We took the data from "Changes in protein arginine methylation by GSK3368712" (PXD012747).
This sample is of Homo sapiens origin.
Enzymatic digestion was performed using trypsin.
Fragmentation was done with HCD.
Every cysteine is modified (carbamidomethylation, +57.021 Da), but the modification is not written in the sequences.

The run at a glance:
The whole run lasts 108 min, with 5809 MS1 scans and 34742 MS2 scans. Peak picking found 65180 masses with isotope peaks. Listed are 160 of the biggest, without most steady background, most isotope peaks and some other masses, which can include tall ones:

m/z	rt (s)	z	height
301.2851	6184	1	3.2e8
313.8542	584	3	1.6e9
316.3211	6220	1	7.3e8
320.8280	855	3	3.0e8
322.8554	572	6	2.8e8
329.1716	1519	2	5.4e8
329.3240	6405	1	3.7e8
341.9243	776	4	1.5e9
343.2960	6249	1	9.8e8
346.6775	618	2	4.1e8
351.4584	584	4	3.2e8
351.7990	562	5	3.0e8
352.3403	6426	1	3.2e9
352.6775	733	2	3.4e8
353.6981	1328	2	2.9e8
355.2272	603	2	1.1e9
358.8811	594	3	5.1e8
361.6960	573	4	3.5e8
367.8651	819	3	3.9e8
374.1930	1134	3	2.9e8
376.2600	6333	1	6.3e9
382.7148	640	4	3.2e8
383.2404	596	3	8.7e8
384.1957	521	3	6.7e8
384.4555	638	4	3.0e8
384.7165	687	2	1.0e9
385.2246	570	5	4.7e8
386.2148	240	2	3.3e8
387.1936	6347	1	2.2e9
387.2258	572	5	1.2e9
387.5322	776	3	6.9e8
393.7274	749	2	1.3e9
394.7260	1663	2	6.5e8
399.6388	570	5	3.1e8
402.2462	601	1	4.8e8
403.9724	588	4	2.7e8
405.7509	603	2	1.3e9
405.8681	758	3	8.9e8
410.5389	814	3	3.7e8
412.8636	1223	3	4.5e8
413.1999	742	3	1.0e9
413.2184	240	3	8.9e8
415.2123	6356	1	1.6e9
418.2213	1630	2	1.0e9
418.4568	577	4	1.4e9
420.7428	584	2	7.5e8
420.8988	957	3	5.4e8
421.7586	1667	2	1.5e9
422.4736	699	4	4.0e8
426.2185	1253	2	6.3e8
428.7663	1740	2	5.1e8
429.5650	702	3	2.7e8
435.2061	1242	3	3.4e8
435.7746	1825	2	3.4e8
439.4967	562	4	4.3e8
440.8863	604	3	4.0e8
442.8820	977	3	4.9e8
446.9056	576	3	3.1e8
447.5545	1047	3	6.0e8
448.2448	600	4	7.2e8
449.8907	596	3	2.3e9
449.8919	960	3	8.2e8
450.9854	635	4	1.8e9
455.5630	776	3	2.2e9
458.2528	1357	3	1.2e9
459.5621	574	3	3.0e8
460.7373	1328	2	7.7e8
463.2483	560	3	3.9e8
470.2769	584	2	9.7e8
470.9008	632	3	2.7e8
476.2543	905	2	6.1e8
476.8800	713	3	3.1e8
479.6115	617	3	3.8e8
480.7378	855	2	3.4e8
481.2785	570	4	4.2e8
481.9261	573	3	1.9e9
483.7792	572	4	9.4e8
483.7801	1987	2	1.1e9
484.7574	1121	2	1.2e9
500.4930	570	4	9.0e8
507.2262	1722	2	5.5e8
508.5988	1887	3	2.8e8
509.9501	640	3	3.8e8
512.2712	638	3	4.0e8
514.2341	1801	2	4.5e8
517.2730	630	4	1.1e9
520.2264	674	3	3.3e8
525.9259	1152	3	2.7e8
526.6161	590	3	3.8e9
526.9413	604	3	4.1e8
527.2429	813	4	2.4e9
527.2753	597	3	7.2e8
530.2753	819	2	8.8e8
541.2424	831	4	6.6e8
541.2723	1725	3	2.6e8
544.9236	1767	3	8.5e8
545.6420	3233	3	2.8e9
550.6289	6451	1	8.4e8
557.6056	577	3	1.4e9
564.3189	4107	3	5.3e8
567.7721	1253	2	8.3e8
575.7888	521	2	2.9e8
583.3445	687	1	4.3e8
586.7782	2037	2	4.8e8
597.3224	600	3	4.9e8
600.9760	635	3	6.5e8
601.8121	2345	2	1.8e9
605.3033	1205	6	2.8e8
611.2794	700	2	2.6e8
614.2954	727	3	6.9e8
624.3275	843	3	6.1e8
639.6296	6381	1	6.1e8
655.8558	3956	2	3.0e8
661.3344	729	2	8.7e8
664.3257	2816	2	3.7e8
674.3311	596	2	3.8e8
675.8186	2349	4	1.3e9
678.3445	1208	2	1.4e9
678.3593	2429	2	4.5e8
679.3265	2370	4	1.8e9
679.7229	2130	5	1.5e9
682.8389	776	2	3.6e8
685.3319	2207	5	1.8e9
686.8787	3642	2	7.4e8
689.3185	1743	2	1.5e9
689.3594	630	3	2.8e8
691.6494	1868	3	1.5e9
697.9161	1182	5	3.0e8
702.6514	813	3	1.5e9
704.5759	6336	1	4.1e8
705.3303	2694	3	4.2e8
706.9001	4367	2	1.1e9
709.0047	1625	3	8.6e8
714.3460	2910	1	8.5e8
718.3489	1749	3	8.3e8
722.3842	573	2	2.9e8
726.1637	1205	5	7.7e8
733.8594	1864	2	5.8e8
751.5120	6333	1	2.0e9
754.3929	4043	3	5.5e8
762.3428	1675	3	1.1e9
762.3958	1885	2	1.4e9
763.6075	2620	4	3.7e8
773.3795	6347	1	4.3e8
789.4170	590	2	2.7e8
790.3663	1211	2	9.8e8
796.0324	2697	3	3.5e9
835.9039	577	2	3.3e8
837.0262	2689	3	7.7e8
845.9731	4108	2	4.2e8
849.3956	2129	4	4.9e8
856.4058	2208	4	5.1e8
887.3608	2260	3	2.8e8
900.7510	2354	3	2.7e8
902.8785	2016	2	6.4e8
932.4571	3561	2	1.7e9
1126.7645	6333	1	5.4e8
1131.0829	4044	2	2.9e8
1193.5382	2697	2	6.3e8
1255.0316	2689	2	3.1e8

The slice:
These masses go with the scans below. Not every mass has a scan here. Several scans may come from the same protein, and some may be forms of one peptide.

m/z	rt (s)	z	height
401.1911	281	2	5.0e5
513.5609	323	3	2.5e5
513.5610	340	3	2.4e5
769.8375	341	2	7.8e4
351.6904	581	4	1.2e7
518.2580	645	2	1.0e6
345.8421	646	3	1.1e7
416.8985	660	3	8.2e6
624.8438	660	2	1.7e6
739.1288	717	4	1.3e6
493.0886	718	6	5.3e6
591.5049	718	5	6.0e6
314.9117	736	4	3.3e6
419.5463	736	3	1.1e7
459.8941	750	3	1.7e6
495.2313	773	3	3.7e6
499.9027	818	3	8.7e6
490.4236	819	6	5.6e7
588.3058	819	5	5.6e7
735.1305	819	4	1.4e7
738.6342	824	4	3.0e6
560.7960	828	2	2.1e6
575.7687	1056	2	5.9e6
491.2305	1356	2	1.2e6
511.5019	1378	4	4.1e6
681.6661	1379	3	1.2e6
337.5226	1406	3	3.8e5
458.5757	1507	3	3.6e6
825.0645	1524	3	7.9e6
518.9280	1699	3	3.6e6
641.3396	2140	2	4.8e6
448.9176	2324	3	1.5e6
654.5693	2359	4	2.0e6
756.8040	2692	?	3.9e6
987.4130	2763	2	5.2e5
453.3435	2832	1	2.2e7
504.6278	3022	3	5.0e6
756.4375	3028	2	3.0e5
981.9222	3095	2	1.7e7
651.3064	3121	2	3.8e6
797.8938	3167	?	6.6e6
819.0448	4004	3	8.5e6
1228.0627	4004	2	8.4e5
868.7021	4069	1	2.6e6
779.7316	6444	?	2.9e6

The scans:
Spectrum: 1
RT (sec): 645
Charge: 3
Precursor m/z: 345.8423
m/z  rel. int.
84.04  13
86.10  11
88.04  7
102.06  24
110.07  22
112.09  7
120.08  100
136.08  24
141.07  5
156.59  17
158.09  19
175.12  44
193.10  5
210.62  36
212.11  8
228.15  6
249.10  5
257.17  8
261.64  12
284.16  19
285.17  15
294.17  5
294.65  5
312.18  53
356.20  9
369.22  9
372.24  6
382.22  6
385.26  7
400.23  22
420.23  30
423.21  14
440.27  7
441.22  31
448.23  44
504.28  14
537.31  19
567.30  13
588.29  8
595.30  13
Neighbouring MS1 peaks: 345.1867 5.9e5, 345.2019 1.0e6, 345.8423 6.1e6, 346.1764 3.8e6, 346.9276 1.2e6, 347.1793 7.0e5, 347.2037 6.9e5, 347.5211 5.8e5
Best candidate: GR(me)GYFEHR, high
Source protein: Heterogeneous nuclear ribonucleoprotein U-like protein 1 (HNRNPUL1, Q9BUJ2)
Assignments: 175.12 y1, 312.18 y2, 156.59 y2 2+, 441.22 y3, 588.29 y4, 294.65 y4 2+, 228.15 b2, 285.17 b3, 448.23 b4, 595.30 b5, 158.09 y1-NH3, 294.17 y2-H2O, 423.21 y3-H2O, 212.11 y3-H2O 2+, 257.17 a3, 420.23 a4, 567.30 a5, 84.04 Imm-E-H2O, 102.06 Imm-E, 110.07 Imm-H, 112.09 Imm-R-NH3, 120.08 Imm-F, 136.08 Imm-Y

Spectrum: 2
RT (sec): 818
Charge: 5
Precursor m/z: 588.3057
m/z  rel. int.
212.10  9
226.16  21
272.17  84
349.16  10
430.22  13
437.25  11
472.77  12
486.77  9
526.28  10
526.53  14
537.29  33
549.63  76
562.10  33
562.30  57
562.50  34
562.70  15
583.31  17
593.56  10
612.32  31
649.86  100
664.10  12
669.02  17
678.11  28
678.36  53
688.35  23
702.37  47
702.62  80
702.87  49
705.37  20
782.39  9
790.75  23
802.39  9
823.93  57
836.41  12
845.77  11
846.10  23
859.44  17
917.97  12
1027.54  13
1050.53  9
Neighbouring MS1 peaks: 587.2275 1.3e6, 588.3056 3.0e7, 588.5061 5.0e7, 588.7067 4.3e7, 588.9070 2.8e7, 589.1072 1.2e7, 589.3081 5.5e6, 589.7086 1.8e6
Best candidate: MPGGPKPGGGPGLSTPGGHPKPPHR(me)GGGEPR, fairly high
Source protein: Splicing factor, proline- and glutamine-rich (SFPQ, P23246)
Assignments: 272.17 y2, 537.29 y10 2+, 649.86 y12 2+, 823.93 y16 2+, 549.63 y16 3+, 583.31 y17 3+, 917.97 y18 2+, 612.32 y18 3+, 669.02 y20 3+, 790.75 y25 3+, 562.10 y30 5+, 836.41 b10, 212.10 internal PGG, 226.16 internal PK, 349.16 internal PGGH, 437.25 internal PGGPK, 562.30 y30 5+ 13C, 562.50 y30 5+ 13C2, 562.70 y30 5+ 13C3

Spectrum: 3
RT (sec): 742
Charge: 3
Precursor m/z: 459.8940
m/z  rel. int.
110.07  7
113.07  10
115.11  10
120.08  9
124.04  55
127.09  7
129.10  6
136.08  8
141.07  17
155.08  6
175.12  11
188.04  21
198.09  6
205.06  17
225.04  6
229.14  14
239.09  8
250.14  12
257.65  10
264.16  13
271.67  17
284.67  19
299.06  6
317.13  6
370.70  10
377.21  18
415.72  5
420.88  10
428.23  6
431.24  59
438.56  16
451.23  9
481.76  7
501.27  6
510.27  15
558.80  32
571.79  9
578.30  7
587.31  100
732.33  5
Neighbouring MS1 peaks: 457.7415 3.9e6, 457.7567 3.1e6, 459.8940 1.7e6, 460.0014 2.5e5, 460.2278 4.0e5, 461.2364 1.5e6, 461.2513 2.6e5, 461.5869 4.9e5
Best candidate: GM(ox)GPGTPAGYGR(me2)GR, very low
Source protein: Splicing factor, proline- and glutamine-rich (SFPQ, P23246), if the peptide is right
Assignments: 175.12 y1, 431.24 y8 2+, 481.76 y9 2+, 510.27 y10 2+, 558.80 y11 2+, 587.31 y12 2+, 205.06 b2, 501.27 y10-H2O 2+, 578.30 y12-H2O 2+, 141.07 b2-CH4SO, 198.09 b3-CH4SO, 438.56 precursor-CH4SO 3+, 127.09 internal GP-CO, 155.08 internal GP, 136.08 Imm-Y

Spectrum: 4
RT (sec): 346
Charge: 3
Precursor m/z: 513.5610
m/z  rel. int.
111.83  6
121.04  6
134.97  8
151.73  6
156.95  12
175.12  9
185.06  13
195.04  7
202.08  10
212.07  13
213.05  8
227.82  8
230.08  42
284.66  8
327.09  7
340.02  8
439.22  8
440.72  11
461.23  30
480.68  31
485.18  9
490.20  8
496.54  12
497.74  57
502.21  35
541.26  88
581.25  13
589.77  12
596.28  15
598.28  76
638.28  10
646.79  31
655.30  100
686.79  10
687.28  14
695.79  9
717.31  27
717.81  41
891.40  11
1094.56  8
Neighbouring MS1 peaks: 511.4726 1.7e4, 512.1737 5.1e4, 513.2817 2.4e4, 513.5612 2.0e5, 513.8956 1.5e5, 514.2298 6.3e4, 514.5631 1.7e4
Best candidate: DNNNSNNR(me)GSYNR, high
Source protein: Heterogeneous nuclear ribonucleoprotein U-like protein 1 (HNRNPUL1, Q9BUJ2)
Assignments: 175.12 y1, 596.28 y5, 440.72 y7 2+, 497.74 y8 2+, 541.26 y9 2+, 598.28 y10 2+, 655.30 y11 2+, 230.08 b2, 589.77 y10-NH3 2+, 646.79 y11-NH3 2+, 212.07 b2-H2O, 213.05 b2-NH3, 327.09 b3-NH3, 202.08 a2

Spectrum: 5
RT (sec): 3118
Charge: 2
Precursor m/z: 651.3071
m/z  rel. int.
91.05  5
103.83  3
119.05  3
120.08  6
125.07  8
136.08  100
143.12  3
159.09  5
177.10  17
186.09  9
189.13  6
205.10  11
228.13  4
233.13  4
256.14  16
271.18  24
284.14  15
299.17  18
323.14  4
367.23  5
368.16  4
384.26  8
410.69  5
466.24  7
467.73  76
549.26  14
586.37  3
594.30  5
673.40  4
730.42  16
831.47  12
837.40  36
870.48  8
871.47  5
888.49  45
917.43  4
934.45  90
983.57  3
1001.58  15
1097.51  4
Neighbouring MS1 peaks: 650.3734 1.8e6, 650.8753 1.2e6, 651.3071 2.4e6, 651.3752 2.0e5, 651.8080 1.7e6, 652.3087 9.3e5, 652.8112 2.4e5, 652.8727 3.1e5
Best candidate: GFYPWGQYNR(me), high
Source protein: Thyroid hormone receptor-associated protein 3 (THRAP3, Q9Y2W1)
Assignments: 189.13 y1, 466.24 y3, 594.30 y4, 837.40 y6, 934.45 y7, 467.73 y7 2+, 1097.51 y8, 549.26 y8 2+, 205.10 b2, 368.16 b3, 410.69 y6-NH3 2+, 917.43 y7-NH3, 177.10 a2, 186.09 internal GQ, 256.14 internal PW-CO, 284.14 internal PW, 120.08 Imm-F, 136.08 Imm-Y, 159.09 Imm-W

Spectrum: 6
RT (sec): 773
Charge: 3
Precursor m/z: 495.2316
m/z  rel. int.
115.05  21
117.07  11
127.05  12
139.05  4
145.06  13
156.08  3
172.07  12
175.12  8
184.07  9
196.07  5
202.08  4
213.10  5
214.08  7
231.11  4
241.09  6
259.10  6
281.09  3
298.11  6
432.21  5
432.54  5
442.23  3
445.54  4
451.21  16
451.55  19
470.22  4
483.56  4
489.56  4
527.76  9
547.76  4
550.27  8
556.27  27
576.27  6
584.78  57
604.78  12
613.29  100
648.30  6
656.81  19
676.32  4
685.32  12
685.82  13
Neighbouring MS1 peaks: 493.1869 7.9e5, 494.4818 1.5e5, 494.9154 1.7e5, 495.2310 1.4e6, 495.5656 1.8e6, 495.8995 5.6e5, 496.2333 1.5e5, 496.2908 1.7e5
Best candidate: GGGSGGGGNYR(me)GGFNR, high
Source protein: Heterogeneous nuclear ribonucleoprotein U-like protein 1 (HNRNPUL1, Q9BUJ2)
Assignments: 175.12 y1, 550.27 y5, 442.23 y7 2+, 527.76 y9 2+, 556.27 y10 2+, 584.78 y11 2+, 613.29 y12 2+, 656.81 y13 2+, 685.32 y14 2+, 115.05 b2, 172.07 b3, 259.10 b4, 547.76 y10-NH3 2+, 576.27 y11-NH3 2+, 604.78 y12-NH3 2+, 648.30 y13-NH3 2+, 676.32 y14-H2O 2+, 241.09 b4-H2O, 298.11 b5-H2O, 231.11 a4, 117.07 internal GS-CO, 127.05 internal GS-H2O, 145.06 internal GS, 184.07 internal GGS-H2O, 202.08 internal GGS, 685.82 y14 2+ 13C

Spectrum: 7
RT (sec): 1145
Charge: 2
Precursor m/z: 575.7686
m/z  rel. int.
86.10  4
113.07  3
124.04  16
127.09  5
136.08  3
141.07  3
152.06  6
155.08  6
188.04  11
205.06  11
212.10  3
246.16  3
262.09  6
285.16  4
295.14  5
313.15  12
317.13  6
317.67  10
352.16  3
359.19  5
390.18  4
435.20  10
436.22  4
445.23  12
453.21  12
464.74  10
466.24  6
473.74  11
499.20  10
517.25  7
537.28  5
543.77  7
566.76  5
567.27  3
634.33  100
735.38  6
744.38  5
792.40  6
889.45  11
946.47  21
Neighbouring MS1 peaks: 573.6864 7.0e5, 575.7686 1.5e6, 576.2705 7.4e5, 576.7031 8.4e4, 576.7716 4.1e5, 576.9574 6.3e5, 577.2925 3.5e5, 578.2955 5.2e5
Best candidate: GM(ox)GPGTPAGYGR(me), high
Source protein: Splicing factor, proline- and glutamine-rich (SFPQ, P23246)
Assignments: 246.16 y2, 466.24 y4, 537.28 y5, 634.33 y6, 317.67 y6 2+, 735.38 y7, 792.40 y8, 889.45 y9, 445.23 y9 2+, 946.47 y10, 473.74 y10 2+, 205.06 b2, 262.09 b3, 359.19 y7-H2O 2+, 436.22 y9-H2O 2+, 464.74 y10-H2O 2+, 141.07 b2-CH4SO, 295.14 b4-CH4SO, 352.16 b5-CH4SO, 453.21 b6-CH4SO, 499.20 b6-H2O, 543.77 precursor-CH4SO 2+, 566.76 precursor-H2O 2+, 127.09 internal GP-CO, 155.08 internal GP, 212.10 internal GPG, 313.15 internal GPGT, 136.08 Imm-Y

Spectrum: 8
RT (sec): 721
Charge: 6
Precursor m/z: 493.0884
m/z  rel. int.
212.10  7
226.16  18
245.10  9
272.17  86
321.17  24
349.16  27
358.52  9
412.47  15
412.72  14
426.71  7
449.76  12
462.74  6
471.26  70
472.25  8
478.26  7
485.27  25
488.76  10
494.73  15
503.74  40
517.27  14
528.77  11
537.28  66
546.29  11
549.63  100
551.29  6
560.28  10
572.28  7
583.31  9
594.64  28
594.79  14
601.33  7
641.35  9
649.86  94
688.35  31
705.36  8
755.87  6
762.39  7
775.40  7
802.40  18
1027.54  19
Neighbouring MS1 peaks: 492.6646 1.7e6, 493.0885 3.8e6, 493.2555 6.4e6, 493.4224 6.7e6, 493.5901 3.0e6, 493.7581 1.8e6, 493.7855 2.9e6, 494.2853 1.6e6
Against scan 2, this peptide measures about 15.99 Da heavier. The peaks in common include scan 2's y2, y10 2+, y12 2+, y16 3+ and y17 3+.
Best candidate: M(ox)PGGPKPGGGPGLSTPGGHPKPPHR(me)GGGEPR, fairly high
Source protein: Splicing factor, proline- and glutamine-rich (SFPQ, P23246)
Assignments: 272.17 y2, 572.28 y6, 488.76 y9 2+, 537.28 y10 2+, 358.52 y10 3+, 601.33 y11 2+, 649.86 y12 2+, 775.40 y15 2+, 517.27 y15 3+, 549.63 y16 3+, 583.31 y17 3+, 245.10 b2, 426.71 b10 2+, 503.74 b12 2+, 560.28 b13 2+, 528.77 y10-NH3 2+, 641.35 y12-NH3 2+, 494.73 b12-H2O 2+, 594.79 b14-H2O 2+, 212.10 internal PGG, 226.16 internal PK, 349.16 internal PGGH

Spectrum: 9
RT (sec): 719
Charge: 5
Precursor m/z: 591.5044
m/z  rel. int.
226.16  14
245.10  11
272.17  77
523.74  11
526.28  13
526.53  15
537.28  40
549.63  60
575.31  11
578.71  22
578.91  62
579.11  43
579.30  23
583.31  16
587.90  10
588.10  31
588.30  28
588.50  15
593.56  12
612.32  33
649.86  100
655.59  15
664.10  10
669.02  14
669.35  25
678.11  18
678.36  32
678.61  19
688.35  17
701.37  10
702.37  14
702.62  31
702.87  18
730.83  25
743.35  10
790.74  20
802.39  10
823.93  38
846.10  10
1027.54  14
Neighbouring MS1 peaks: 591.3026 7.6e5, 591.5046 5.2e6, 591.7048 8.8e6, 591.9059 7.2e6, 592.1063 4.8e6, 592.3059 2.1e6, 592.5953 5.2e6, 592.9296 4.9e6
The same neutral mass as scan 8, at another charge and at about the same time. Recurring here: scan 8's b2, y2, y10 2+, y12 2+, y16 3+ and y17 3+.
Best candidate: M(ox)PGGPKPGGGPGLSTPGGHPKPPHR(me)GGGEPR, fairly high
Source protein: Splicing factor, proline- and glutamine-rich (SFPQ, P23246)
Assignments: 272.17 y2, 537.28 y10 2+, 649.86 y12 2+, 823.93 y16 2+, 549.63 y16 3+, 583.31 y17 3+, 612.32 y18 3+, 669.02 y20 3+, 701.37 y21 3+, 790.74 y25 3+, 245.10 b2, 578.71 precursor-CH4SO 5+, 587.90 precursor-H2O 5+, 588.10 precursor-NH3 5+, 226.16 internal PK, 578.91 precursor-CH4SO 5+ 13C, 579.11 precursor-CH4SO 5+ 13C2, 579.30 precursor-CH4SO 5+ 13C3, 588.30 precursor-NH3 5+ 13C, 588.50 precursor-NH3 5+ 13C2, 669.35 y20 3+ 13C

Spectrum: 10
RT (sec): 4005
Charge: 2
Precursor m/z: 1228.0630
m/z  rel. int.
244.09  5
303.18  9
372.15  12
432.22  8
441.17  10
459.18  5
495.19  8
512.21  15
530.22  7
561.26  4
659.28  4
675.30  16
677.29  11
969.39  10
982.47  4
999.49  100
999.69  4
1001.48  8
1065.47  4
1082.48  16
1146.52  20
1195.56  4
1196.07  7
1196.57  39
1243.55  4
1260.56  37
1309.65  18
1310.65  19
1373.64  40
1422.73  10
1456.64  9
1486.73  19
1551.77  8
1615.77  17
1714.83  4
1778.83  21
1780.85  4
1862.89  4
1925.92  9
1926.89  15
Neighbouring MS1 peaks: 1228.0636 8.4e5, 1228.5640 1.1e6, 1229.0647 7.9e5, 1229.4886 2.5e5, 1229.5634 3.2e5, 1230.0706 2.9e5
Best candidate: DQQSAFYEILNM(ox)PNLNEEQR, high
Source protein: Immunoglobulin G-binding protein A (spa, P38507, Staphylococcus aureus), a common contaminant
Assignments: 303.18 y2, 432.22 y3, 561.26 y4, 675.30 y5, 999.49 y8, 1146.52 y9, 1260.56 y10, 1373.64 y11, 1486.73 y12, 1615.77 y13, 1778.83 y14, 1925.92 y15, 244.09 b2, 372.15 b3, 459.18 b4, 530.22 b5, 677.29 b6, 969.39 b8, 1082.48 b9, 1195.56 b10, 1456.64 b12, 982.47 y8-NH3, 1196.57 y10-CH4SO, 1309.65 y11-CH4SO, 1422.73 y12-CH4SO, 1551.77 y13-CH4SO, 1714.83 y14-CH4SO, 441.17 b4-H2O, 512.21 b5-H2O, 659.28 b6-H2O, 1196.07 precursor-CH4SO 2+, 1310.65 y11-CH4SO 13C

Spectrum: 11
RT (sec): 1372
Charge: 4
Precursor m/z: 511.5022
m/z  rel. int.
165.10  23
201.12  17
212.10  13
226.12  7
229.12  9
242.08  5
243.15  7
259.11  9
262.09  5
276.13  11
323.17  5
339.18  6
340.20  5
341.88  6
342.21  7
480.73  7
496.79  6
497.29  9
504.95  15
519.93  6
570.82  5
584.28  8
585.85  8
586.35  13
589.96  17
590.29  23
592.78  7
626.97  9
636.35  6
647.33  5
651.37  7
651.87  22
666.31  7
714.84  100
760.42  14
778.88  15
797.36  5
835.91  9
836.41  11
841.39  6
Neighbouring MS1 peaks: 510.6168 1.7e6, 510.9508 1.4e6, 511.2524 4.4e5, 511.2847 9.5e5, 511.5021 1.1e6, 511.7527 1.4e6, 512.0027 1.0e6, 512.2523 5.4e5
Best candidate: FQPNKPFYTQDR(me)CATR, fairly high; FQPNKPFYTQDRCATR(me), very low
Localization is not certain.
Source protein: Terminal uridylyltransferase 4 (TUT4, Q5TAX3)
Assignments, taking the likeliest candidate: 339.18 y5 2+, 592.78 y9 2+, 666.31 y10 2+, 714.84 y11 2+, 778.88 y12 2+, 835.91 y13 2+, 276.13 b2, 259.11 b2-NH3, 340.20 internal PNK, 836.41 y13 2+ 13C

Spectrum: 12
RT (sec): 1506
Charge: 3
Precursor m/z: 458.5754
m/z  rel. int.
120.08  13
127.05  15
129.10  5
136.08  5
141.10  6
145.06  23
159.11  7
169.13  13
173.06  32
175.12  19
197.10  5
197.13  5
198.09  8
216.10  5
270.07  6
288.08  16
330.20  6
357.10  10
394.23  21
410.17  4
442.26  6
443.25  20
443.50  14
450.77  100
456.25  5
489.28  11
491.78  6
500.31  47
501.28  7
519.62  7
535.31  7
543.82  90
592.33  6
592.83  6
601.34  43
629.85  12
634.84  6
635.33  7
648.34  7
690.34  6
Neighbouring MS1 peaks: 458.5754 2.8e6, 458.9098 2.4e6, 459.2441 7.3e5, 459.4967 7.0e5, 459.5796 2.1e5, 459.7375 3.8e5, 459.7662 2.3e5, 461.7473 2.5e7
Best candidate: DGDSVLQR(me)GGSLR, high
Source protein: DENN domain-containing protein 1C (DENND1C, Q8IV53)
Assignments: 175.12 y1, 489.28 y5, 330.20 y6 2+, 394.23 y7 2+, 450.77 y8 2+, 500.31 y9 2+, 543.82 y10 2+, 601.34 y11 2+, 629.85 y12 2+, 173.06 b2, 288.08 b3, 442.26 y8-NH3 2+, 535.31 y10-NH3 2+, 592.33 y11-H2O 2+, 270.07 b3-H2O, 357.10 b4-H2O, 145.06 a2, 592.83 y11-H2O 2+ 13C

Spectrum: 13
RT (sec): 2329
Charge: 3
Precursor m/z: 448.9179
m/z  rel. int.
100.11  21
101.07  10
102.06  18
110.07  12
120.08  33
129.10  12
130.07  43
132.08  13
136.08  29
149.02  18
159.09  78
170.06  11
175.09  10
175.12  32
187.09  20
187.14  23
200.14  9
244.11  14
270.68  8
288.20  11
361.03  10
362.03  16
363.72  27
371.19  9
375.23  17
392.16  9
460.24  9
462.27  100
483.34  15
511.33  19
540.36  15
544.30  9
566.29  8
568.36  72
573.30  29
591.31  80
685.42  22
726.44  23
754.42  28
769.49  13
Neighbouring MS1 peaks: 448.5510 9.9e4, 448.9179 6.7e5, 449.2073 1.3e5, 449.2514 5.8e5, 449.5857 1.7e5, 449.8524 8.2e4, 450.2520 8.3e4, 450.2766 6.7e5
Best candidate: LR(me)GGLGWESSLR, high
Source protein: DNA (cytosine-5)-methyltransferase 3A (DNMT3A, Q9Y6K1)
Assignments: 175.12 y1, 288.20 y2, 375.23 y3, 462.27 y4, 591.31 y5, 511.33 b5, 568.36 b6, 573.30 y5-H2O, 483.34 a5, 540.36 a6, 244.11 internal GW, 102.06 Imm-E, 159.09 Imm-W

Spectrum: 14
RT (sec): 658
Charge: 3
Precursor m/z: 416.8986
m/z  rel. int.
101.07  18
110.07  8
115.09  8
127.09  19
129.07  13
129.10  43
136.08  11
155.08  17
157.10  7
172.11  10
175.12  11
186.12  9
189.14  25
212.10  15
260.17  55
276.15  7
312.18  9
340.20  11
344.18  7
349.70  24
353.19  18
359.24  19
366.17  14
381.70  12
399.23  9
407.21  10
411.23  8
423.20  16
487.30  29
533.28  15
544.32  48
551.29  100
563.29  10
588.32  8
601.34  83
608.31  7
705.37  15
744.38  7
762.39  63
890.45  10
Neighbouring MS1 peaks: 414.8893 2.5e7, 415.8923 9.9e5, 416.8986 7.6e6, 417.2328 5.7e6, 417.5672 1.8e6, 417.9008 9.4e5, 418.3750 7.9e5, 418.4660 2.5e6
Best candidate: KGPGPGGPGGAGVAR(me), high
Source protein: Neurogranin (NRGN, Q92686)
Assignments: 189.14 y1, 260.17 y2, 359.24 y3, 487.30 y5, 544.32 y6, 601.34 y7, 349.70 y8 2+, 186.12 b2, 340.20 b4, 551.29 b7, 276.15 b7 2+, 705.37 b9, 353.19 b9 2+, 762.39 b10, 381.70 b10 2+, 890.45 b12, 172.11 y1-NH3, 399.23 y4-NH3, 533.28 b7-H2O, 344.18 b9-H2O 2+, 744.38 b10-H2O, 101.07 internal GA-CO, 127.09 internal GP-CO, 129.07 internal GA, 129.10 internal GV-CO, 155.08 internal GP, 157.10 internal GV, 212.10 internal GPG, 423.20 internal PGGPGG

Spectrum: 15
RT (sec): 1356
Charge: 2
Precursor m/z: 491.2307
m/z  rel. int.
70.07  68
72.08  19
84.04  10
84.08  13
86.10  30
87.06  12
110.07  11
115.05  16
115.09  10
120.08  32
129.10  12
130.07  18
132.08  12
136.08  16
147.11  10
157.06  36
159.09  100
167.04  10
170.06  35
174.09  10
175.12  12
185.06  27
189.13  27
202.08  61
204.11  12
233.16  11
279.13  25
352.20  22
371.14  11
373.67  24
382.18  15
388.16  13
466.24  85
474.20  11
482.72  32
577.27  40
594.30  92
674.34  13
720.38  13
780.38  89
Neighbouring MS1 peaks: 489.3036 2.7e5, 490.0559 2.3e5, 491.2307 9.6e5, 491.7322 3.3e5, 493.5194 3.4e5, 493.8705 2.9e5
Best candidate: SNWQNYR(me), high
Source protein: Thyroid hormone receptor-associated protein 3 (THRAP3, Q9Y2W1)
Assignments: 189.13 y1, 352.20 y2, 466.24 y3, 594.30 y4, 780.38 y5, 202.08 b2, 388.16 b3, 577.27 y4-NH3, 382.18 y5-NH3 2+, 185.06 b2-NH3, 371.14 b3-NH3, 174.09 a2, 482.72 precursor-NH3 2+, 84.04 Imm-Q-NH3, 87.06 Imm-N, 136.08 Imm-Y, 159.09 Imm-W

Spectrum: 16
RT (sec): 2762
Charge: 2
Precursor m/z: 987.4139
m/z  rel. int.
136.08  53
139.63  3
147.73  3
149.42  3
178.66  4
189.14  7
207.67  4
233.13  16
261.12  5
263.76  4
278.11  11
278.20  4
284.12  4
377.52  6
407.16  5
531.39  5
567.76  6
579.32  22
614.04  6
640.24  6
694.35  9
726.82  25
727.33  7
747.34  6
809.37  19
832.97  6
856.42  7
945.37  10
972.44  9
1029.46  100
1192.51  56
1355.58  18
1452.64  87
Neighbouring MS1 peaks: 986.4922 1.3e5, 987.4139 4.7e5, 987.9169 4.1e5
Best candidate: GGYEDPYYGYDDGYAVR(me), high
Source protein: Heterogeneous nuclear ribonucleoprotein R (HNRNPR, O43390)
Assignments: 189.14 y1, 579.32 y5, 694.35 y6, 809.37 y7, 972.44 y8, 1029.46 y9, 1192.51 y10, 1355.58 y11, 1452.64 y12, 726.82 y12 2+, 278.11 b3, 407.16 b4, 945.37 b8, 233.13 internal PY-CO, 261.12 internal PY, 136.08 Imm-Y

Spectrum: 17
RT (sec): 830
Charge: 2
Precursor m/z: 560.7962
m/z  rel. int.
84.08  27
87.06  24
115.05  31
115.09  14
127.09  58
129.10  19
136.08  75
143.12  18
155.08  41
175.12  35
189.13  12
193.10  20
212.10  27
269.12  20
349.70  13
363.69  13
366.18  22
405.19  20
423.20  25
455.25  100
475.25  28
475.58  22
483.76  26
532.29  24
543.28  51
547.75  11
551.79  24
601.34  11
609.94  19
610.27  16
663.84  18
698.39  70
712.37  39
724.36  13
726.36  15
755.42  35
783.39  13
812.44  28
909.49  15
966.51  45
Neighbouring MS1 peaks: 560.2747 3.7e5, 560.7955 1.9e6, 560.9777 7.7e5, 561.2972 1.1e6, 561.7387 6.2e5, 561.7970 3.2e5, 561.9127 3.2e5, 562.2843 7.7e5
Relative to scan 14, this peptide measures about 128.10 Da lighter. Shared peaks include that scan's y1, y7 and y8 2+. Moved by the same mass: scan 14's b4 to 212.10 (b3 here), b7 to 423.20 (b6 here).
Best candidate: GPGPGGPGGAGVAR(me), high
Source protein: Neurogranin (NRGN, Q92686)
Assignments: 189.13 y1, 601.34 y7, 698.39 y8, 349.70 y8 2+, 755.42 y9, 812.44 y10, 909.49 y11, 455.25 y11 2+, 966.51 y12, 483.76 y12 2+, 532.29 y13 2+, 155.08 b2, 212.10 b3, 366.18 b5, 423.20 b6, 475.25 y12-NH3 2+, 405.19 b6-H2O, 127.09 a2, 551.79 precursor-H2O 2+, 87.06 internal GG-CO, 115.05 internal GG, 269.12 internal GPGG

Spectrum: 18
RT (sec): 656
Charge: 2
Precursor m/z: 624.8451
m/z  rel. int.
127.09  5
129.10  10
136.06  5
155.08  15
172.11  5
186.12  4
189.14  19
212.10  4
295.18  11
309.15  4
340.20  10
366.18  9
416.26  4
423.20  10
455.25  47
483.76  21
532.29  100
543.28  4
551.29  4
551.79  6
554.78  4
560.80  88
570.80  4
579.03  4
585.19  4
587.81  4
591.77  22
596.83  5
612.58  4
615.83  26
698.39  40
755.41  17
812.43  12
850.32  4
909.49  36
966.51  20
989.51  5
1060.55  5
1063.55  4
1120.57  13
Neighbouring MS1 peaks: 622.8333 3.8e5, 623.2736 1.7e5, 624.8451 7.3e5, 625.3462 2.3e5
Same neutral mass as scan 14, in a different charge state and at about the same time. The peaks in common include scan 14's b2, b4, b7 and y1.
Best candidate: KGPGPGGPGGAGVAR(me), high
Source protein: Neurogranin (NRGN, Q92686)
Assignments: 189.14 y1, 416.26 y4, 698.39 y8, 755.41 y9, 812.43 y10, 909.49 y11, 455.25 y11 2+, 966.51 y12, 483.76 y12 2+, 1063.55 y13, 532.29 y13 2+, 1120.57 y14, 560.80 y14 2+, 186.12 b2, 340.20 b4, 551.29 b7, 989.51 b13, 1060.55 b14, 172.11 y1-NH3, 615.83 precursor-H2O 2+, 127.09 internal GP-CO, 155.08 internal GP, 212.10 internal GPG, 309.15 internal GPGP, 366.18 internal PGPGG, 423.20 internal PGGPGG

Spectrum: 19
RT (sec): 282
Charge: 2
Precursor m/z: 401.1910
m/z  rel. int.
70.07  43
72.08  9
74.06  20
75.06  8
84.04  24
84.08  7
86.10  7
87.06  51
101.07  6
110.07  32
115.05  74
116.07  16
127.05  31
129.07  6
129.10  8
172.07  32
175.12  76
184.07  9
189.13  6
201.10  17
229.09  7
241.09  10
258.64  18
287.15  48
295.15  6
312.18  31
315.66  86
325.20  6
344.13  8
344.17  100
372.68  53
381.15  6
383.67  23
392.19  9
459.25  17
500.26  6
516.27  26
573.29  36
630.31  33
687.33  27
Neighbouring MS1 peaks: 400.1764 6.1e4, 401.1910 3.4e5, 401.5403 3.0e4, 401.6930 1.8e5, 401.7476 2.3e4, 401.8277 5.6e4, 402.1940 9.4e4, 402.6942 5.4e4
Best candidate: GGGGGGFHR, high
Source protein: Splicing factor, proline- and glutamine-rich (SFPQ, P23246)
Assignments: 175.12 y1, 312.18 y2, 459.25 y3, 516.27 y4, 258.64 y4 2+, 573.29 y5, 287.15 y5 2+, 630.31 y6, 315.66 y6 2+, 687.33 y7, 344.17 y7 2+, 372.68 y8 2+, 115.05 b2, 172.07 b3, 229.09 b4, 295.15 y2-NH3, 87.06 a2, 201.10 a4, 392.19 precursor-H2O 2+, 110.07 Imm-H

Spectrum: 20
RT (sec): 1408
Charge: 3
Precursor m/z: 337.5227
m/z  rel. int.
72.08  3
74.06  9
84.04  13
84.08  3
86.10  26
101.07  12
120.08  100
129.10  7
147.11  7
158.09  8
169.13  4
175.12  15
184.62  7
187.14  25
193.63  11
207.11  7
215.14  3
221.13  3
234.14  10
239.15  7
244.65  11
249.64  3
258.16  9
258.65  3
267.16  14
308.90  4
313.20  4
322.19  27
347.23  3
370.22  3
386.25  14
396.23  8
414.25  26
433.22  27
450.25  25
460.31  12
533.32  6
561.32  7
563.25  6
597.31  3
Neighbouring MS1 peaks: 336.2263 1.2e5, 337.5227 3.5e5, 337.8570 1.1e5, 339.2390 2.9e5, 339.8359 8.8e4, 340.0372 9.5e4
Best candidate: AR(me2)GTFQFR, fairly high
Source protein: Thyroid hormone receptor-associated protein 3 (THRAP3, Q9Y2W1)
Assignments: 175.12 y1, 322.19 y2, 450.25 y3, 597.31 y4, 313.20 b3, 414.25 b4, 561.32 b5, 158.09 y1-NH3, 433.22 y3-NH3, 239.15 b2-NH3, 120.08 b2-NH3 2+, 396.23 b4-H2O, 386.25 a4, 533.32 a5, 74.06 Imm-T, 84.04 Imm-Q-NH3, 101.07 Imm-Q

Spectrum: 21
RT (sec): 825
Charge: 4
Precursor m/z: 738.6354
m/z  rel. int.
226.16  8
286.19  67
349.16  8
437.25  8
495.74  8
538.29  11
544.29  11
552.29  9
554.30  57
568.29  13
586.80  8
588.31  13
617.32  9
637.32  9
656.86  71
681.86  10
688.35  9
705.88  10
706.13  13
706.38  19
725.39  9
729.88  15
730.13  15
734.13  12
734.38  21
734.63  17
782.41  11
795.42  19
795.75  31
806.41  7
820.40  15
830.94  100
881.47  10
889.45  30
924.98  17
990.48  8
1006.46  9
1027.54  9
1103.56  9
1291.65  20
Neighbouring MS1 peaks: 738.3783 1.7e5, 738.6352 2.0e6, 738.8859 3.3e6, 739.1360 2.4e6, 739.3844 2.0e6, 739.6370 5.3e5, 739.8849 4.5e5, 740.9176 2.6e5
Best candidate: MPGGPKPGGGPGLSTPGGHPKPPHR(me)GGGEPR(me), very low
Source protein: Splicing factor, proline- and glutamine-rich (SFPQ, P23246), if the peptide is right
Assignments: 286.19 y2, 544.29 y10 2+, 656.86 y12 2+, 725.39 y13 2+, 782.41 y15 2+, 830.94 y16 2+, 554.30 y16 3+, 881.47 y17 2+, 924.98 y18 2+, 795.42 y25 3+, 705.88 y30 4+, 568.29 b6, 990.48 b12, 495.74 b12 2+, 1103.56 b13, 552.29 b13 2+, 1291.65 b15, 820.40 b19 2+, 889.45 b29 3+, 586.80 b14-H2O 2+, 637.32 b15-H2O 2+, 734.13 precursor-H2O 4+, 734.38 precursor-NH3 4+, 226.16 internal PK, 349.16 internal PGGH, 437.25 internal PGGPK, 706.13 y30 4+ 13C, 734.63 precursor-NH3 4+ 13C, 795.75 y25 3+ 13C

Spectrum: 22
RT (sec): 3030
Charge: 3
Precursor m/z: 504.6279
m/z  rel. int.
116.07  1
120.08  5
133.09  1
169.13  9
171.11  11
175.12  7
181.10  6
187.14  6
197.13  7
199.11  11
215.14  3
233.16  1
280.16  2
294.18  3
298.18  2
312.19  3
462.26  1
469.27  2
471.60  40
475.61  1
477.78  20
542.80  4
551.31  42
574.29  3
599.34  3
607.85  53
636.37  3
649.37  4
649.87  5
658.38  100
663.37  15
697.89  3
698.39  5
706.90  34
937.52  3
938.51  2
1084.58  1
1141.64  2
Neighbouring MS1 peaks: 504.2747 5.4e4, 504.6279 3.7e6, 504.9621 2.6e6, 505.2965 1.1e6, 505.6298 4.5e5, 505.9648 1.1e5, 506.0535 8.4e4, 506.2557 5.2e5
Best candidate: VPTIFPLR(me)GVNER, high
Source protein: THAP domain-containing protein 11 (THAP11, Q96EK4)
Assignments: 175.12 y1, 574.29 y5, 477.78 y8 2+, 551.31 y9 2+, 607.85 y10 2+, 658.38 y11 2+, 706.90 y12 2+, 471.60 y12 3+, 197.13 b2, 298.18 b3, 937.52 y8-NH3, 469.27 y8-NH3 2+, 1084.58 y9-NH3, 542.80 y9-NH3 2+, 599.34 y10-NH3 2+, 649.37 y11-H2O 2+, 649.87 y11-NH3 2+, 697.89 y12-H2O 2+, 698.39 y12-NH3 2+, 280.16 b3-H2O, 169.13 a2, 171.11 internal PT-CO, 181.10 internal PT-H2O, 187.14 internal TI-CO, 199.11 internal PT, 215.14 internal TI, 294.18 internal PTI-H2O, 312.19 internal PTI, 120.08 Imm-F

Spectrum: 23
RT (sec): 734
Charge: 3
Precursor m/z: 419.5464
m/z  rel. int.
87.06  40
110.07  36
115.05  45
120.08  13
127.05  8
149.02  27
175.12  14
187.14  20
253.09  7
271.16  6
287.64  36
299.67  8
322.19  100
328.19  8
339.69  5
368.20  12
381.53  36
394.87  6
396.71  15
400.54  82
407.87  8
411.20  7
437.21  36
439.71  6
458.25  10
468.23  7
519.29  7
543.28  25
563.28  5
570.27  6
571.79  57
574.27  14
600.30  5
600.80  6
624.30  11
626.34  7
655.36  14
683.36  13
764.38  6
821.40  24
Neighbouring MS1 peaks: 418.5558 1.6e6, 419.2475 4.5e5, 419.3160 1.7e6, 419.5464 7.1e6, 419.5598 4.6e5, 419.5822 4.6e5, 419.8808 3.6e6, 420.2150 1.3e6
Best candidate: GGGGGR(me)GGLHDFR, high
Source protein: Splicing factor, proline- and glutamine-rich (SFPQ, P23246)
Assignments: 175.12 y1, 322.19 y2, 437.21 y3, 574.27 y4, 287.64 y4 2+, 543.28 y10 2+, 571.79 y11 2+, 381.53 y11 3+, 600.30 y12 2+, 400.54 y12 3+, 115.05 b2, 570.27 b8, 683.36 b9, 468.23 b11 2+, 563.28 y11-NH3 2+, 87.06 a2, 655.36 a9, 253.09 internal HD, 110.07 Imm-H, 120.08 Imm-F, 600.80 y12 2+ 13C

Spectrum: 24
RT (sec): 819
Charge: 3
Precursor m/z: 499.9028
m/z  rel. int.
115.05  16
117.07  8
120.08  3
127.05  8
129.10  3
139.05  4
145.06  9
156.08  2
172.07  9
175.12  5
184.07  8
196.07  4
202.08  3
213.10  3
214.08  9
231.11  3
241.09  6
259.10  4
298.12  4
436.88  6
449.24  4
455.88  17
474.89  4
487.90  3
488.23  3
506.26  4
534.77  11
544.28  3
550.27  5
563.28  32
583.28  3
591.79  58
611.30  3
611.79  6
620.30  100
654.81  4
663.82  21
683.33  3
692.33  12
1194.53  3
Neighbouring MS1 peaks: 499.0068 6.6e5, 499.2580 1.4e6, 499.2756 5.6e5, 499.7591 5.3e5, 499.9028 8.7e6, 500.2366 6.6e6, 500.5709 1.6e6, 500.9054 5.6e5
Relative to scan 6, the neutral mass is about 14.01 Da heavier. The peaks in common include scan 6's b2, b3, b4, y1 and y5. Moved by the same mass, divided by the ion's charge: scan 6's y7 2+ to 449.24, y9 2+ to 534.77, y10 2+ to 563.28, y11 2+ to 591.79, y12 2+ to 620.30.
Best candidate: GGGSGGGGNYR(me2)GGFNR, fairly high
Source protein: Heterogeneous nuclear ribonucleoprotein U-like protein 1 (HNRNPUL1, Q9BUJ2)
Assignments: 175.12 y1, 550.27 y5, 449.24 y7 2+, 506.26 y8 2+, 534.77 y9 2+, 563.28 y10 2+, 591.79 y11 2+, 620.30 y12 2+, 663.82 y13 2+, 692.33 y14 2+, 115.05 b2, 172.07 b3, 259.10 b4, 583.28 y11-NH3 2+, 611.79 y12-NH3 2+, 654.81 y13-H2O 2+, 683.33 y14-H2O 2+, 241.09 b4-H2O, 298.12 b5-H2O, 231.11 a4, 117.07 internal GS-CO, 127.05 internal GS-H2O, 145.06 internal GS, 184.07 internal GGS-H2O, 202.08 internal GGS, 120.08 Imm-F

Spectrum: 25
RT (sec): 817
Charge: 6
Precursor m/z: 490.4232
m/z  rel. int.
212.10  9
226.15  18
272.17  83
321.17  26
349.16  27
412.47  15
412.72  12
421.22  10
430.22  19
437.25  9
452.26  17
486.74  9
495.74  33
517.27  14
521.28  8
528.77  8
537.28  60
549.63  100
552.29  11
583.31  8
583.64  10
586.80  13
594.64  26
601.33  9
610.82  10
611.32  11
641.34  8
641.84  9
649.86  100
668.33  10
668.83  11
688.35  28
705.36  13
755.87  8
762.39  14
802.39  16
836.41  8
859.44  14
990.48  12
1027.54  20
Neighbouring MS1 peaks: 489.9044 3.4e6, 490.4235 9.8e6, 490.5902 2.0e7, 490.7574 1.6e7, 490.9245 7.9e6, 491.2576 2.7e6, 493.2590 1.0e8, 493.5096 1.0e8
The same neutral mass as scan 2, in a different charge state and at about the same time. Shared peaks include that scan's b10, y2, y10 2+, y12 2+, y16 3+ and y17 3+.
Best candidate: MPGGPKPGGGPGLSTPGGHPKPPHR(me)GGGEPR, fairly high
Source protein: Splicing factor, proline- and glutamine-rich (SFPQ, P23246)
Assignments: 272.17 y2, 537.28 y10 2+, 601.33 y11 2+, 649.86 y12 2+, 517.27 y15 3+, 549.63 y16 3+, 583.31 y17 3+, 836.41 b10, 990.48 b12, 495.74 b12 2+, 552.29 b13 2+, 528.77 y10-NH3 2+, 641.34 y12-NH3 2+, 486.74 b12-H2O 2+, 586.80 b14-H2O 2+, 212.10 internal PGG, 226.15 internal PK, 349.16 internal PGGH, 437.25 internal PGGPK, 583.64 y17 3+ 13C, 641.84 y12-NH3 2+ 13C

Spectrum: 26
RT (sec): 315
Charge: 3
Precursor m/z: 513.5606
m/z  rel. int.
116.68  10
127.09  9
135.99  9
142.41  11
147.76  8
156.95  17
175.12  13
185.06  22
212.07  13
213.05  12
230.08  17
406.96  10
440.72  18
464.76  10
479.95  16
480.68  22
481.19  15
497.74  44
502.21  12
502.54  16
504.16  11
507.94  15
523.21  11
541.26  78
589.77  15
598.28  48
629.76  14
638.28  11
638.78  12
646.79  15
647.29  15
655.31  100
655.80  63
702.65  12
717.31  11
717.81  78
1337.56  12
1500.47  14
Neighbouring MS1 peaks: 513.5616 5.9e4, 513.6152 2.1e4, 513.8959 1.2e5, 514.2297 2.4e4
Same precursor as scan 4. Shared peaks include scan 4's b2, y1, y7 2+, y8 2+, y9 2+ and y10 2+.
Best candidate: DNNNSNNR(me)GSYNR, high
Source protein: Heterogeneous nuclear ribonucleoprotein U-like protein 1 (HNRNPUL1, Q9BUJ2)
Assignments: 175.12 y1, 440.72 y7 2+, 497.74 y8 2+, 541.26 y9 2+, 598.28 y10 2+, 230.08 b2, 589.77 y10-NH3 2+, 646.79 y11-NH3 2+, 212.07 b2-H2O, 213.05 b2-NH3, 647.29 y11-NH3 2+ 13C

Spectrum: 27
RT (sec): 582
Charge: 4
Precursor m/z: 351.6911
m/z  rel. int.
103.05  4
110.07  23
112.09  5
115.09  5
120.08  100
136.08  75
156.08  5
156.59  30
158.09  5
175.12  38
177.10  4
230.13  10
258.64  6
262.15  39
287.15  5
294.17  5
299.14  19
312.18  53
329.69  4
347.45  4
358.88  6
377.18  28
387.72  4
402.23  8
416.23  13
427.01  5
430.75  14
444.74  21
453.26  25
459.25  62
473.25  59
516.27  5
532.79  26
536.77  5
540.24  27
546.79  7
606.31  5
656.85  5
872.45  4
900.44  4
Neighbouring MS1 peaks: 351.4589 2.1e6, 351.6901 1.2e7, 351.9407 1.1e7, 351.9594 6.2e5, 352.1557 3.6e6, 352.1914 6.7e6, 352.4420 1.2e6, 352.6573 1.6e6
Relative to scan 19, the neutral mass is about 602.37 Da heavier. The peaks in common include scan 19's y1, y2, y4, y4 2+ and y5 2+.
Best candidate: FR(me2)SR(me2)GGGGGGFHR, fairly high
Source protein: Splicing factor, proline- and glutamine-rich (SFPQ, P23246)
Assignments: 175.12 y1, 312.18 y2, 156.59 y2 2+, 230.13 y3 2+, 516.27 y4, 258.64 y4 2+, 287.15 y5 2+, 536.77 y11 2+, 387.72 b7 2+, 416.23 b8 2+, 444.74 b9 2+, 473.25 b10 2+, 546.79 b11 2+, 158.09 y1-NH3, 294.17 y2-H2O, 606.31 b12-H2O 2+, 110.07 Imm-H, 112.09 Imm-R-NH3, 120.08 Imm-F

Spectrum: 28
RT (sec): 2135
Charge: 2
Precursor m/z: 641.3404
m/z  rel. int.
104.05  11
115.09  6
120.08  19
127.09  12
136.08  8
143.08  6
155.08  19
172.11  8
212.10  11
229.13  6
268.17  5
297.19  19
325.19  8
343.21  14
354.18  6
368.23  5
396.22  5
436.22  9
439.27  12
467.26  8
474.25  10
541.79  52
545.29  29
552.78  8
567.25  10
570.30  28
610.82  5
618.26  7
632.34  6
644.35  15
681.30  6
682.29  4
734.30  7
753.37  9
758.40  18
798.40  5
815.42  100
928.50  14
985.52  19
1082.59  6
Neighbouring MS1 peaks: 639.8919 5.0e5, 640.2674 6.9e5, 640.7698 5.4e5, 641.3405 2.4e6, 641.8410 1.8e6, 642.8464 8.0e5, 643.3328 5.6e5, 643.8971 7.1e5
Best candidate: AAGPGLGNVAMGPR(me), high
Source protein: AT-rich interactive domain-containing protein 1A (ARID1A, O14497)
Assignments: 343.21 y3, 474.25 y4, 545.29 y5, 644.35 y6, 758.40 y7, 815.42 y8, 928.50 y9, 985.52 y10, 541.79 y11 2+, 570.30 y12 2+, 143.08 b2, 354.18 b5, 467.26 b6, 798.40 y8-NH3, 115.09 a2, 172.11 a3, 439.27 a6, 632.34 precursor-H2O 2+, 127.09 internal GP-CO, 155.08 internal GP, 212.10 internal GPG, 268.17 internal PGL, 325.19 internal GPGL, 104.05 Imm-M

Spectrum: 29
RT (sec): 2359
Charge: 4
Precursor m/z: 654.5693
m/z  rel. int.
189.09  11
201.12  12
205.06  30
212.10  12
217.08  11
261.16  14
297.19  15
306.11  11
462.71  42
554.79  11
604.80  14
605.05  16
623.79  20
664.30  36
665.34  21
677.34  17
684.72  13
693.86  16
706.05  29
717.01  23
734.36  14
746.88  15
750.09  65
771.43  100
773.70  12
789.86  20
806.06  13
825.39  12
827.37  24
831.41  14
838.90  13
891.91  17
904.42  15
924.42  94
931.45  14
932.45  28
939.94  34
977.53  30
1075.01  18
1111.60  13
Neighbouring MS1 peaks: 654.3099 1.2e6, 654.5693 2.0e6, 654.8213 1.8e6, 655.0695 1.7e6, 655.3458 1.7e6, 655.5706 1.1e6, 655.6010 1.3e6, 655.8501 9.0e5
Best candidate: AAGPGLGNVAMGPR(me)QHYPYGGPYDR, fairly high
Source protein: AT-rich interactive domain-containing protein 1A (ARID1A, O14497)
Assignments: 664.30 y6, 827.37 y7, 924.42 y8, 462.71 y8 2+, 838.90 y14 2+, 904.42 y15 2+, 939.94 y16 2+, 1075.01 y19 2+, 717.01 y19 3+, 773.70 y21 3+, 806.06 y22 3+, 604.80 y22 4+, 212.10 internal GPG, 605.05 y22 4+ 13C

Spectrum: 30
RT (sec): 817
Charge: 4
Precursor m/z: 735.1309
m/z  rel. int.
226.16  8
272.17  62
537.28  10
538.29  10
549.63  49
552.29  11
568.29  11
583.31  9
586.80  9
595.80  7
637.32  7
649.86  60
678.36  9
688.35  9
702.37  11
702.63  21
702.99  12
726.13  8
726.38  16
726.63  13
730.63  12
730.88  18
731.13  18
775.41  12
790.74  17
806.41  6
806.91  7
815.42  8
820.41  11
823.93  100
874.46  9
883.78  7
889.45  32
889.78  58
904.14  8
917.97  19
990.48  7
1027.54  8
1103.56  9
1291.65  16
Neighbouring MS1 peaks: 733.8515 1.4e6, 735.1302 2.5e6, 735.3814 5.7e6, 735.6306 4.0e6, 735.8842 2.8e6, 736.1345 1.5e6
The same neutral mass as scan 25, at another charge and at about the same time. Recurring here: that scan's b12, b13 2+, y2, y10 2+, y12 2+, y16 3+ and y17 3+.
Best candidate: MPGGPKPGGGPGLSTPGGHPKPPHR(me)GGGEPR, fairly high
Source protein: Splicing factor, proline- and glutamine-rich (SFPQ, P23246)
Assignments: 272.17 y2, 537.28 y10 2+, 649.86 y12 2+, 775.41 y15 2+, 823.93 y16 2+, 549.63 y16 3+, 874.46 y17 2+, 583.31 y17 3+, 917.97 y18 2+, 790.74 y25 3+, 702.37 y30 4+, 568.29 b6, 990.48 b12, 1103.56 b13, 552.29 b13 2+, 595.80 b14 2+, 1291.65 b15, 820.41 b19 2+, 889.45 b29 3+, 815.42 y16-NH3 2+, 586.80 b14-H2O 2+, 637.32 b15-H2O 2+, 730.63 precursor-H2O 4+, 730.88 precursor-NH3 4+, 226.16 internal PK, 702.63 y30 4+ 13C, 731.13 precursor-NH3 4+ 13C, 889.78 b29 3+ 13C

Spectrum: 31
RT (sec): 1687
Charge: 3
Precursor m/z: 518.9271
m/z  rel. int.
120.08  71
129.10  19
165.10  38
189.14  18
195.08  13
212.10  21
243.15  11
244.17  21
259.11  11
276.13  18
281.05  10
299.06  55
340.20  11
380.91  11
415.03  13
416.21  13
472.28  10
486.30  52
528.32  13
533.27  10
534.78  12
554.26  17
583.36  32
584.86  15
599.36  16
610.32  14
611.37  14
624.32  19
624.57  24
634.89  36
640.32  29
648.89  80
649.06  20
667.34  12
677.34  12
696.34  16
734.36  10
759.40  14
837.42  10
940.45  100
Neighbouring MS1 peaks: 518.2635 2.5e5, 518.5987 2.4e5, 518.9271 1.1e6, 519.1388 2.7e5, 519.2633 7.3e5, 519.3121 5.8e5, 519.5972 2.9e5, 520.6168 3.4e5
Best candidate: FQPNKPFYTQDR(me), high
Source protein: Terminal uridylyltransferase 4 (TUT4, Q5TAX3)
Assignments: 189.14 y1, 533.27 y4, 696.34 y5, 940.45 y7, 534.78 y8 2+, 640.32 y10 2+, 276.13 b2, 259.11 b2-NH3, 340.20 internal PNK, 120.08 Imm-F

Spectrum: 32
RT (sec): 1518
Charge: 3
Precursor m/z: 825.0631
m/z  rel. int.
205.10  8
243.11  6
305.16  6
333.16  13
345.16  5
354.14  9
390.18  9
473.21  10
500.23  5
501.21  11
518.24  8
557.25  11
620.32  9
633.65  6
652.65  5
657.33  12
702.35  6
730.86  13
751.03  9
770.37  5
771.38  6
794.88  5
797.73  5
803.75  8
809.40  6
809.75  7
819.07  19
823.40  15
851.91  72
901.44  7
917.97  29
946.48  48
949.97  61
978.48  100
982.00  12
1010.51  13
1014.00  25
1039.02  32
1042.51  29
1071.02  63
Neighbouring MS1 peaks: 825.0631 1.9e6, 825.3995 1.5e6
Best candidate: FGQGGAGPVGGQGPR(me)GM(ox)GPGTPAGYGR, fairly high; FGQGGAGPVGGQGPRGM(ox)GPGTPAGYGR(me), very low
Localization is not certain.
Source protein: Splicing factor, proline- and glutamine-rich (SFPQ, P23246)
Assignments, taking the likeliest candidate: 620.32 y6, 702.35 y14 2+, 730.86 y15 2+, 794.88 y16 2+, 823.40 y17 2+, 851.91 y18 2+, 901.44 y19 2+, 949.97 y20 2+, 978.48 y21 2+, 1014.00 y22 2+, 1042.51 y23 2+, 1071.02 y24 2+, 205.10 b2, 333.16 b3, 390.18 b4, 518.24 b6, 771.38 b9, 917.97 y20-CH4SO 2+, 946.48 y21-CH4SO 2+, 982.00 y22-CH4SO 2+, 1010.51 y23-CH4SO 2+, 1039.02 y24-CH4SO 2+, 500.23 b6-H2O, 501.21 b6-NH3, 557.25 b7-H2O, 305.16 a3, 819.07 precursor-H2O 3+, 243.11 internal GQG

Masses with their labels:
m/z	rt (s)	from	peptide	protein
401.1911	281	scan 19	GGGGGGFHR	SFPQ
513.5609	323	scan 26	DNNNSNNR(me)GSYNR	HNRNPUL1
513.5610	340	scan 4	DNNNSNNR(me)GSYNR	HNRNPUL1
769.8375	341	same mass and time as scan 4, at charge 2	DNNNSNNR(me)GSYNR	HNRNPUL1
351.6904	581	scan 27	FR(me2)SR(me2)GGGGGGFHR	SFPQ
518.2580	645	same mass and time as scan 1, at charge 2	GR(me)GYFEHR	HNRNPUL1
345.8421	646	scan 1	GR(me)GYFEHR	HNRNPUL1
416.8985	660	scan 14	KGPGPGGPGGAGVAR(me)	NRGN
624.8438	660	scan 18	KGPGPGGPGGAGVAR(me)	NRGN
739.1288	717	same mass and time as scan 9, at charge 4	M(ox)PGGPKPGGGPGLSTPGGHPKPPHR(me)GGGEPR	SFPQ
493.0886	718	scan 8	M(ox)PGGPKPGGGPGLSTPGGHPKPPHR(me)GGGEPR	SFPQ
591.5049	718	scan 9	M(ox)PGGPKPGGGPGLSTPGGHPKPPHR(me)GGGEPR	SFPQ
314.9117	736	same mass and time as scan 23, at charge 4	GGGGGR(me)GGLHDFR	SFPQ
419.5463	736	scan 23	GGGGGR(me)GGLHDFR	SFPQ
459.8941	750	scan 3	GM(ox)GPGTPAGYGR(me2)GR (only a guess)	SFPQ, if the peptide is right
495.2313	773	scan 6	GGGSGGGGNYR(me)GGFNR	HNRNPUL1
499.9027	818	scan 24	GGGSGGGGNYR(me2)GGFNR	HNRNPUL1
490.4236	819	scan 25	MPGGPKPGGGPGLSTPGGHPKPPHR(me)GGGEPR	SFPQ
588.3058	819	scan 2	MPGGPKPGGGPGLSTPGGHPKPPHR(me)GGGEPR	SFPQ
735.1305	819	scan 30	MPGGPKPGGGPGLSTPGGHPKPPHR(me)GGGEPR	SFPQ
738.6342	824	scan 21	MPGGPKPGGGPGLSTPGGHPKPPHR(me)GGGEPR(me) (only a guess)	SFPQ, if the peptide is right
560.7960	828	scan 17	GPGPGGPGGAGVAR(me)	NRGN
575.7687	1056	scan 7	GM(ox)GPGTPAGYGR(me)	SFPQ
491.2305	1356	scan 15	SNWQNYR(me)	THRAP3
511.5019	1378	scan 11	FQPNKPFYTQDR(me)CATR (site uncertain)	TUT4
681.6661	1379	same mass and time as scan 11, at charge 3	FQPNKPFYTQDR(me)CATR (site uncertain)	TUT4
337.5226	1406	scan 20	AR(me2)GTFQFR	THRAP3
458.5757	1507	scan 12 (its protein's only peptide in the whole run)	DGDSVLQR(me)GGSLR	DENND1C (rests on one peptide)
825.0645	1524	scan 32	FGQGGAGPVGGQGPR(me)GM(ox)GPGTPAGYGR (site uncertain)	SFPQ
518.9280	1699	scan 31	FQPNKPFYTQDR(me)	TUT4
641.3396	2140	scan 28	AAGPGLGNVAMGPR(me)	ARID1A
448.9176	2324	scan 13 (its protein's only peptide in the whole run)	LR(me)GGLGWESSLR	DNMT3A (rests on one peptide)
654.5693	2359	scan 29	AAGPGLGNVAMGPR(me)QHYPYGGPYDR	ARID1A
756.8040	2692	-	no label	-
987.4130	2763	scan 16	GGYEDPYYGYDDGYAVR(me)	HNRNPR
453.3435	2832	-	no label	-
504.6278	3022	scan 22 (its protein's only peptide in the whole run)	VPTIFPLR(me)GVNER	THAP11 (rests on one peptide)
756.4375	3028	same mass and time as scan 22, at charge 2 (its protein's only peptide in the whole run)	VPTIFPLR(me)GVNER	THAP11 (rests on one peptide)
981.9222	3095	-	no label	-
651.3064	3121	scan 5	GFYPWGQYNR(me)	THRAP3
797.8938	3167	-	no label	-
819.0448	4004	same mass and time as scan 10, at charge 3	DQQSAFYEILNM(ox)PNLNEEQR	spa of Staphylococcus aureus, a contaminant
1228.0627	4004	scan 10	DQQSAFYEILNM(ox)PNLNEEQR	spa of Staphylococcus aureus, a contaminant
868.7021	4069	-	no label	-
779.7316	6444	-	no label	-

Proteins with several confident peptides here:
- Scans 1, 4, 6, 24 and 26: 3 peptides of Heterogeneous nuclear ribonucleoprotein U-like protein 1 (HNRNPUL1, Q9BUJ2). These scans cover residues 180-187, 646-661 and 678-690 of its 856 residues.
- Scans 2, 7, 8, 9, 19, 23, 25, 27, 30 and 32: 6 peptides of Splicing factor, proline- and glutamine-rich (SFPQ, P23246). These scans cover residues 6-18, 20-32, 212-242 and 667-693 of its 707 residues. Scans 3 and 21 may belong here too.
- Scans 5, 15 and 20: 3 peptides of Thyroid hormone receptor-associated protein 3 (THRAP3, Q9Y2W1). These scans cover residues 92-101, 109-115 and 830-837 of its 955 residues.
- Scans 11 and 31: 2 peptides of Terminal uridylyltransferase 4 (TUT4, Q5TAX3). These scans cover residues 1613-1628 of its 1644 residues.
- Scans 14, 17 and 18: 2 peptides of Neurogranin (NRGN, Q92686). These scans cover residues 54-68 of its 78 residues.
- Scans 28 and 29: 2 peptides of AT-rich interactive domain-containing protein 1A (ARID1A, O14497). These scans cover residues 1263-1287 of its 2285 residues.